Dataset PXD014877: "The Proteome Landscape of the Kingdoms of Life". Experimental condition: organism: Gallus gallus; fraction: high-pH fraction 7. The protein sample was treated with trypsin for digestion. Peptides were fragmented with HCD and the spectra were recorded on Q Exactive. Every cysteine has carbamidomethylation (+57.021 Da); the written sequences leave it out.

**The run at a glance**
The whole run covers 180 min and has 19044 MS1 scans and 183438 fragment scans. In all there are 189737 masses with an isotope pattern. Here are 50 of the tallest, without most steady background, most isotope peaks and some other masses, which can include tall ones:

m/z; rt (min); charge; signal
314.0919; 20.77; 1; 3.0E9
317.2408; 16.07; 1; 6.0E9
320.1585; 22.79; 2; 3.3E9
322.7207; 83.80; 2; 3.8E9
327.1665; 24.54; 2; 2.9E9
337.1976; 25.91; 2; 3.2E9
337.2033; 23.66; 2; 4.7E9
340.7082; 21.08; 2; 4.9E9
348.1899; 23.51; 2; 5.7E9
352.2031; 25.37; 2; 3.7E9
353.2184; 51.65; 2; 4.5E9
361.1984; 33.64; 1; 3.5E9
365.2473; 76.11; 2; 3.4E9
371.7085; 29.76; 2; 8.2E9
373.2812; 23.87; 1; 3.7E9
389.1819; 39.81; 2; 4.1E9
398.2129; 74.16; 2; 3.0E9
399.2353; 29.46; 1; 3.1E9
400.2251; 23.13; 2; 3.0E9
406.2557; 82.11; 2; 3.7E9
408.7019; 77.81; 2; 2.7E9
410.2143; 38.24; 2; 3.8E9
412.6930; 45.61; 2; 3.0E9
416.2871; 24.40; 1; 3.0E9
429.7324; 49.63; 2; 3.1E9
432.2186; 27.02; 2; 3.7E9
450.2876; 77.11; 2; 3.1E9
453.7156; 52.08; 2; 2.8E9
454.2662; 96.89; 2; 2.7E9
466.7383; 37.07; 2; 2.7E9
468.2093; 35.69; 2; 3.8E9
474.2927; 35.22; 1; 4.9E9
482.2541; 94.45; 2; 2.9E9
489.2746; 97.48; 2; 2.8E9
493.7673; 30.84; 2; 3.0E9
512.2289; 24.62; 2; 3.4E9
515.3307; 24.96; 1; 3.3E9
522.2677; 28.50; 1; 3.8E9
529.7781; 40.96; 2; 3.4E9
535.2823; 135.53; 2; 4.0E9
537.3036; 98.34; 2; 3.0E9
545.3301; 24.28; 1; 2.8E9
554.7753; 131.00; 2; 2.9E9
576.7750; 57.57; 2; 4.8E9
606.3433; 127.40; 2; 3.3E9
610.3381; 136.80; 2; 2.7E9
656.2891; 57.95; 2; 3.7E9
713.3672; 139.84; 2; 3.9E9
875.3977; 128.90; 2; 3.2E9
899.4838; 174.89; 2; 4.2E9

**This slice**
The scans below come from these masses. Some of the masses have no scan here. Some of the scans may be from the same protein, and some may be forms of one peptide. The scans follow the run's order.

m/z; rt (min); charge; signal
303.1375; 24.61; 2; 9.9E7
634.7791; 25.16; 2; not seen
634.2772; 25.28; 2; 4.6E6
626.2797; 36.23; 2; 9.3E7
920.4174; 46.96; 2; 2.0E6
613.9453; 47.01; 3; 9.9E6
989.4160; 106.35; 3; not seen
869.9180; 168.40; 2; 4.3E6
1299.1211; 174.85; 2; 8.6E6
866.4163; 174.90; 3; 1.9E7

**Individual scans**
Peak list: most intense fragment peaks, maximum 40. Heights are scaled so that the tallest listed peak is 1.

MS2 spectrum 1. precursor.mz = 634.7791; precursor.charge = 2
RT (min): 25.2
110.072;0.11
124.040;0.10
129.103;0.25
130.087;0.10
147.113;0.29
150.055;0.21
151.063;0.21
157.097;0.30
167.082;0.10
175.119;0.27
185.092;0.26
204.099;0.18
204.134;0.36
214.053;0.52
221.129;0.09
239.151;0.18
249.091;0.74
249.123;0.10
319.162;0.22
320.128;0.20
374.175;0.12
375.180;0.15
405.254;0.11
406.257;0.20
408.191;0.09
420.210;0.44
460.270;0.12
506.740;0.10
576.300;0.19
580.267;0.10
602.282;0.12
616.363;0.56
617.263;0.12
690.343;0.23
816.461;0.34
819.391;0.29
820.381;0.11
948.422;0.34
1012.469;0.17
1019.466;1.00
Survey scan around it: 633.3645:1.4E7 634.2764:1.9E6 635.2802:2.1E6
Peak annotations:
147.113,y(1)+
204.134,y(2)+
319.162,y(3)+
420.210,y(4)+
576.300,y(6)+
690.343,y(7)+
819.391,y(8)+
948.422,y(9)+
1019.466,y(10)+
249.091,b(2)+
320.128,b(3)+
129.103,y(1)-H2O+
130.087,y(1)-NH3+
185.092,b(2)-CH4SO+
602.282,precursor-CH4SO++
157.097,int(GV)
Sequence: TM(+15.99)AEENGVTDGK picked at isotope +1
Reliability: high, 99%
Alternative assignments: -

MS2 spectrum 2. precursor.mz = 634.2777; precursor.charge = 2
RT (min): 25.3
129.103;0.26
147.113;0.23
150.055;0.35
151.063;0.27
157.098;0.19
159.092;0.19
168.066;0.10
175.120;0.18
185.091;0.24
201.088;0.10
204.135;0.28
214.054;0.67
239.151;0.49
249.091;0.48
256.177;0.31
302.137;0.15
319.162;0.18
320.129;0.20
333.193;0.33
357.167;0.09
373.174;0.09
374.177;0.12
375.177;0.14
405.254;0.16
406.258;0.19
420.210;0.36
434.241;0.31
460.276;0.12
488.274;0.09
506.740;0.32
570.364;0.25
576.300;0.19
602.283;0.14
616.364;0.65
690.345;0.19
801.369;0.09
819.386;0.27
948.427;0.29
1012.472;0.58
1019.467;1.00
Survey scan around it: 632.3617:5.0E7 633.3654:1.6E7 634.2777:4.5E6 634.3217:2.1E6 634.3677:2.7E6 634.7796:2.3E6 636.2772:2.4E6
Peak annotations:
147.113,y(1)+
204.135,y(2)+
319.162,y(3)+
420.210,y(4)+
576.300,y(6)+
690.345,y(7)+
819.386,y(8)+
948.427,y(9)+
1019.467,y(10)+
249.091,b(2)+
320.129,b(3)+
129.103,y(1)-H2O+
302.137,y(3)-NH3+
801.369,y(8)-H2O+
185.091,b(2)-CH4SO+
602.283,precursor-CH4SO++
373.174,int(GVTD)
Sequence: TM(+15.99)AEENGVTDGK
Reliability: high, 99%
Alternative assignments: -

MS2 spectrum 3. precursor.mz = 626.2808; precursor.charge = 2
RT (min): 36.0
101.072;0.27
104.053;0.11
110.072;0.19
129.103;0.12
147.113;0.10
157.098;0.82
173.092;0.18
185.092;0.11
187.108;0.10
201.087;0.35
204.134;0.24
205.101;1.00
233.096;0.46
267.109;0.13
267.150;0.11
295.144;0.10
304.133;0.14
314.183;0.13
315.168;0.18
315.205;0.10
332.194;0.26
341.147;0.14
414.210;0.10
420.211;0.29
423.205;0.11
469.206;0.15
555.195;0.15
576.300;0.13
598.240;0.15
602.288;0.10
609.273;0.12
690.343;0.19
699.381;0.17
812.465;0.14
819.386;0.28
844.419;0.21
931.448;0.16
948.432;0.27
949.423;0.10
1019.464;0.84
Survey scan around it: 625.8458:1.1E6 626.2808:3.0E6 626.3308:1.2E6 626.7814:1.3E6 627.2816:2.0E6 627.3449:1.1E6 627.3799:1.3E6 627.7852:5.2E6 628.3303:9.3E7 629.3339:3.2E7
Relative to scan 2, the neutral mass is about 15.99 Da lighter. Recurring here: scan 2's y(1)+, y(2)+, y(4)+, y(6)+, y(7)+, y(8)+, y(9)+ and y(10)+. Moved by the same mass: scan 2's b(2)+ to 233.096, b(3)+ to 304.133.
Peak annotations:
147.113,y(1)+
204.134,y(2)+
420.211,y(4)+
576.300,y(6)+
690.343,y(7)+
819.386,y(8)+
948.432,y(9)+
1019.464,y(10)+
233.096,b(2)+
304.133,b(3)+
129.103,y(1)-H2O+
187.108,y(2)-NH3+
205.101,a(2)+
157.098,int(GV)
173.092,int(AE-CO)
201.087,int(AE)
104.053,Imm-M
Sequence: TMAEENGVTDGK
Reliability: high, 99%
Alternative assignments: -

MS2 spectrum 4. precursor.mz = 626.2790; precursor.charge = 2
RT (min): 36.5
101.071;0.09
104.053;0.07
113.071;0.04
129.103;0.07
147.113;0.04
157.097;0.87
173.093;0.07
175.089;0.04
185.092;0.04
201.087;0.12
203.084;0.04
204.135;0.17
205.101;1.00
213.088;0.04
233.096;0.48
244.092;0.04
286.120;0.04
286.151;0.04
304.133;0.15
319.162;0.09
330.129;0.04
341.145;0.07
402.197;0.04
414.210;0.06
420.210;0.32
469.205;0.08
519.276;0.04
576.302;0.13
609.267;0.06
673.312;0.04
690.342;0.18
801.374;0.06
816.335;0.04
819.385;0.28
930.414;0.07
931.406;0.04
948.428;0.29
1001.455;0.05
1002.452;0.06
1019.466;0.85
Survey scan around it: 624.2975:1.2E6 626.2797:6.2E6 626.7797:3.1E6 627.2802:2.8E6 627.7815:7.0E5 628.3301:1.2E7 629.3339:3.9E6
Same precursor as scan 3. The peaks in common include that scan's y(1)+, y(2)+, y(4)+, y(6)+, y(7)+, y(8)+, y(9)+ and y(10)+.
Peak annotations:
147.113,y(1)+
204.135,y(2)+
319.162,y(3)+
420.210,y(4)+
519.276,y(5)+
576.302,y(6)+
690.342,y(7)+
819.385,y(8)+
948.428,y(9)+
1019.466,y(10)+
233.096,b(2)+
304.133,b(3)+
129.103,y(1)-H2O+
402.197,y(4)-H2O+
673.312,y(7)-NH3+
801.374,y(8)-H2O+
930.414,y(9)-H2O+
931.406,y(9)-NH3+
1001.455,y(10)-H2O+
286.120,b(3)-H2O+
205.101,a(2)+
157.097,int(GV)
173.093,int(AE-CO)
175.089,int(MA-CO)
201.087,int(AE)
203.084,int(MA)
244.092,int(EN)
330.129,int(AEE)
104.053,Imm-M
1002.452,y(10)-H2O+ isotope
Sequence: TMAEENGVTDGK
Reliability: high, 99%
Alternative assignments: -

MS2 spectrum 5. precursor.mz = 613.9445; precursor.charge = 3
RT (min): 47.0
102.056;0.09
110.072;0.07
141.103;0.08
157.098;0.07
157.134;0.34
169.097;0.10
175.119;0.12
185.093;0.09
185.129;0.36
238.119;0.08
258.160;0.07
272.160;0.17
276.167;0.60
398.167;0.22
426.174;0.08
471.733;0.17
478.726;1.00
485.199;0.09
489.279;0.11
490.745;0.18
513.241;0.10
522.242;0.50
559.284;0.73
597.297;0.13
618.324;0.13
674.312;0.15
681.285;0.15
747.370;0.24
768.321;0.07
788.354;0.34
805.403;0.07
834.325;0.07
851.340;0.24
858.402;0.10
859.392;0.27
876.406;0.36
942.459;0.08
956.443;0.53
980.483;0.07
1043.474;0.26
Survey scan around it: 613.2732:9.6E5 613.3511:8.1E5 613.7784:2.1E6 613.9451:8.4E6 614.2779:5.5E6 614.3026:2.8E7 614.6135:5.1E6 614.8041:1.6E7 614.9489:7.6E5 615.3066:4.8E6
Peak annotations:
175.119,y(1)+
489.279,y(4)+
618.324,y(5)+
747.370,y(6)+
876.406,y(7)+
851.340,b(8)+
426.174,b(8)++
858.402,y(7)-H2O+
102.056,Imm-E
110.072,Imm-H
Sequence: NGNGHQNEIEEETNVR
Reliability: fairly high, 90%
Alternative assignments: -

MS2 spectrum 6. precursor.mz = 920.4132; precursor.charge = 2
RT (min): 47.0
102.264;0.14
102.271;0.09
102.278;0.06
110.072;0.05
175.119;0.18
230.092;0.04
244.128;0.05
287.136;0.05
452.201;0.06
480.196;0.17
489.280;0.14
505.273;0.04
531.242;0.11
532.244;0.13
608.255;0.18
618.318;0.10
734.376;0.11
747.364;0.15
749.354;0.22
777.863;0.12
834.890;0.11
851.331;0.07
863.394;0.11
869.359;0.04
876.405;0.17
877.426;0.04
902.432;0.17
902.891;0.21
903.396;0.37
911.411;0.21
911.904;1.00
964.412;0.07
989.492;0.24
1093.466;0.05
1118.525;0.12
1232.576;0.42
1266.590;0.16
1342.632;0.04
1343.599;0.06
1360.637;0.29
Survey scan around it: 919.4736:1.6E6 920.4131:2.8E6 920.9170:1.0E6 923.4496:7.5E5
The same neutral mass as scan 5, at another charge and at about the same time. The peaks in common include that scan's b(8)+, y(1)+, y(4)+, y(5)+, y(6)+ and y(7)+.
Peak annotations:
175.119,y(1)+
489.280,y(4)+
618.318,y(5)+
747.364,y(6)+
876.405,y(7)+
989.492,y(8)+
1118.525,y(9)+
1232.576,y(10)+
1360.637,y(11)+
749.354,y(12)++
777.863,y(13)++
834.890,y(14)++
863.394,y(15)++
480.196,b(5)+
608.255,b(6)+
851.331,b(8)+
1093.466,b(10)+
1342.632,y(11)-H2O+
1343.599,y(11)-NH3+
452.201,a(5)+
911.411,precursor-H2O++
911.904,precursor-NH3++
110.072,Imm-H
Sequence: NGNGHQNEIEEETNVR
Reliability: high, 99%
Alternative assignments: -

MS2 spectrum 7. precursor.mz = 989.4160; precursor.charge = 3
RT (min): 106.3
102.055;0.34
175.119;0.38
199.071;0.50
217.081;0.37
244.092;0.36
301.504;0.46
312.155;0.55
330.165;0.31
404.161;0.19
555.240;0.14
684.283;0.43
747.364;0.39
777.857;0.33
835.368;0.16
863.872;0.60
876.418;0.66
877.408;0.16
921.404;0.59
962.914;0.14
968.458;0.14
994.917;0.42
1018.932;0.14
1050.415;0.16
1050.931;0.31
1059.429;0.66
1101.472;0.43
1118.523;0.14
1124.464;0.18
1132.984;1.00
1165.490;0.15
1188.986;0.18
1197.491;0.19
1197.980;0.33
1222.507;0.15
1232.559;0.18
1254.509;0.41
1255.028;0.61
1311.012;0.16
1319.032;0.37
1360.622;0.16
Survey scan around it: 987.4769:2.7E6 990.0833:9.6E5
Peak annotations:
175.119,y(1)+
747.364,y(6)+
876.418,y(7)+
1118.523,y(9)+
1232.559,y(10)+
1360.622,y(11)+
777.857,y(13)++
835.368,y(14)++
863.872,y(15)++
217.081,b(2)+
330.165,b(3)+
1050.415,y(18)-NH3++
199.071,b(2)-H2O+
312.155,b(3)-H2O+
555.240,b(5)-H2O+
684.283,b(6)-H2O+
102.055,a(1)+
244.092,int(EN)
Sequence: ESLENEFEM(+15.99)NGN(+0.98)GHQNEIEEETNVR picked at isotope +1
Reliability: fairly high, 85%
Alternative assignments: something unlisted [very low, 15%]

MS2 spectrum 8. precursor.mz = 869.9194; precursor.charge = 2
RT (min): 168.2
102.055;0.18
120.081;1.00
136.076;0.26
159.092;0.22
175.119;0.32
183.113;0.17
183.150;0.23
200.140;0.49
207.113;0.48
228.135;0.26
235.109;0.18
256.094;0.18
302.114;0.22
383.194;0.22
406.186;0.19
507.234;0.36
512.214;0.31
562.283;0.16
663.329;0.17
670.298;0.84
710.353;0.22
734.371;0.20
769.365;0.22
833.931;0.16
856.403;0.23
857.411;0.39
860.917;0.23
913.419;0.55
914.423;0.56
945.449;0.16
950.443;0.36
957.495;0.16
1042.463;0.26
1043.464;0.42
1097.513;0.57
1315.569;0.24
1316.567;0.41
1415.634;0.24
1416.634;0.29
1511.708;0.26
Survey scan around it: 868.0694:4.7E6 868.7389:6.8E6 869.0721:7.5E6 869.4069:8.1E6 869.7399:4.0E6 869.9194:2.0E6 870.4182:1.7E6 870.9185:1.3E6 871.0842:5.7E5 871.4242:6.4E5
Peak annotations:
562.283,y(6)+
663.329,y(7)+
734.371,y(8)+
950.443,y(10)+
1097.513,y(11)+
1511.708,y(14)+
228.135,b(2)+
512.214,b(4)-NH3+
200.140,a(2)+
860.917,precursor-H2O++
102.055,Imm-E
120.081,Imm-F
159.092,Imm-W
Sequence: QVWDIFSEATGDVSGK
Reliability: fairly high, 90%
Alternative assignments: -

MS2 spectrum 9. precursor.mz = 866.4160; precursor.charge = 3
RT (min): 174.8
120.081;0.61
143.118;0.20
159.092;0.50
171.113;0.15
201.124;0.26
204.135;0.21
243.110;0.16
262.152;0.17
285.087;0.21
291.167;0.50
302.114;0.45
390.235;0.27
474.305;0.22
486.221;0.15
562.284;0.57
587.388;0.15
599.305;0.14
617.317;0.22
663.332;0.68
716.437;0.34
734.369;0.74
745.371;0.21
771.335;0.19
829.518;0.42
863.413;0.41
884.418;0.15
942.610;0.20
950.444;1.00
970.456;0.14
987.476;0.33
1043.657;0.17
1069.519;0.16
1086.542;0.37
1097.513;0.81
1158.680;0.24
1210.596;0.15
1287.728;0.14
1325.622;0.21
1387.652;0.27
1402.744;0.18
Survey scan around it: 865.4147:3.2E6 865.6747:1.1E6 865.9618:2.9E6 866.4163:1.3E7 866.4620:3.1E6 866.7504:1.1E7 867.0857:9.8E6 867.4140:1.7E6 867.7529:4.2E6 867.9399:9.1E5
Against scan 8, this peptide measures about 858.40 Da heavier. Shared peaks include that scan's y(6)+, y(7)+, y(8)+, y(10)+ and y(11)+. Shifted by that mass: scan 8's b(2)+ to 1086.542 (b(10)+ here).
Peak annotations:
204.135,y(2)+
291.167,y(3)+
390.235,y(4)+
562.284,y(6)+
663.332,y(7)+
734.369,y(8)+
863.413,y(9)+
950.444,y(10)+
1097.513,y(11)+
1210.596,y(12)+
1325.622,y(13)+
201.124,b(2)+
617.317,b(6)+
745.371,b(7)+
987.476,b(9)+
1086.542,b(10)+
1387.652,b(12)+
486.221,b(5)-H2O+
599.305,b(6)-H2O+
970.456,b(9)-NH3+
1069.519,b(10)-NH3+
243.110,int(QN)
302.114,int(WD)
120.081,Imm-F
159.092,Imm-W
Sequence: VTDSTLQNQVWDIFSEATGDVSGK
Reliability: high, 99%
Alternative assignments: -

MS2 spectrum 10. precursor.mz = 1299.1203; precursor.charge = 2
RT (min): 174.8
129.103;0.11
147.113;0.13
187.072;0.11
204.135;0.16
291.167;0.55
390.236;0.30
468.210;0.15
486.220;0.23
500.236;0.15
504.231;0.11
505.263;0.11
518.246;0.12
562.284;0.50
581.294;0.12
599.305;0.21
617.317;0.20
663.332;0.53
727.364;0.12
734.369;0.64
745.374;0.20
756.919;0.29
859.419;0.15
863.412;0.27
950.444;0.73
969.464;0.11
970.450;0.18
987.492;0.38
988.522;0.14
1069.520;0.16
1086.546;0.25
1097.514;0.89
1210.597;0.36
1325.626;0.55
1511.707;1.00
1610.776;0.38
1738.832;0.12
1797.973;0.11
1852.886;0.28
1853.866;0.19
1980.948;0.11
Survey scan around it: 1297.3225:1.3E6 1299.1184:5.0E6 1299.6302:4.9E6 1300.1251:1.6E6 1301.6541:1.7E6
Same neutral mass as scan 9, at another charge and at about the same time. The peaks in common include scan 9's y(6)+, y(7)+, y(8)+, y(9)+, y(10)+, y(11)+, y(12)+ and y(13)+.
Peak annotations:
147.113,y(1)+
204.135,y(2)+
291.167,y(3)+
390.236,y(4)+
505.263,y(5)+
562.284,y(6)+
663.332,y(7)+
734.369,y(8)+
863.412,y(9)+
950.444,y(10)+
1097.514,y(11)+
1210.597,y(12)+
1325.626,y(13)+
1511.707,y(14)+
1610.776,y(15)+
1738.832,y(16)+
1852.886,y(17)+
1980.948,y(18)+
504.231,b(5)+
617.317,b(6)+
745.374,b(7)+
859.419,b(8)+
1086.546,b(10)+
129.103,y(1)-H2O+
486.220,b(5)-H2O+
599.305,b(6)-H2O+
727.364,b(7)-H2O+
969.464,b(9)-H2O+
970.450,b(9)-NH3+
1069.520,b(10)-NH3+
Sequence: VTDSTLQNQVWDIFSEATGDVSGK
Reliability: high, 99%
Alternative assignments: -

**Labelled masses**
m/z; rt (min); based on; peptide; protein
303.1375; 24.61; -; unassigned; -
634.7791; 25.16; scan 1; TM(+15.99)AEENGVTDGK picked at isotope +1; LYAR
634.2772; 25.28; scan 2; TM(+15.99)AEENGVTDGK; LYAR
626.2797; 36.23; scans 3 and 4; TMAEENGVTDGK; LYAR
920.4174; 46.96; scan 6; NGNGHQNEIEEETNVR; LYAR
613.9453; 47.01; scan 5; NGNGHQNEIEEETNVR; LYAR
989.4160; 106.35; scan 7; ESLENEFEM(+15.99)NGN(+0.98)GHQNEIEEETNVR picked at isotope +1; LYAR
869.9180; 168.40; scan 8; QVWDIFSEATGDVSGK; LYAR
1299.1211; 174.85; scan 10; VTDSTLQNQVWDIFSEATGDVSGK; LYAR
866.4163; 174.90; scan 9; VTDSTLQNQVWDIFSEATGDVSGK; LYAR

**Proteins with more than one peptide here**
- Scans 1, 2, 3, 4, 5, 6, 7, 8, 9 and 10: 5 peptides of Cell growth-regulating nucleolar protein (LYAR, A0A8V0Y4W0). These scans cover residues 124-147, 168-179 and 226-250 of its 364 residues.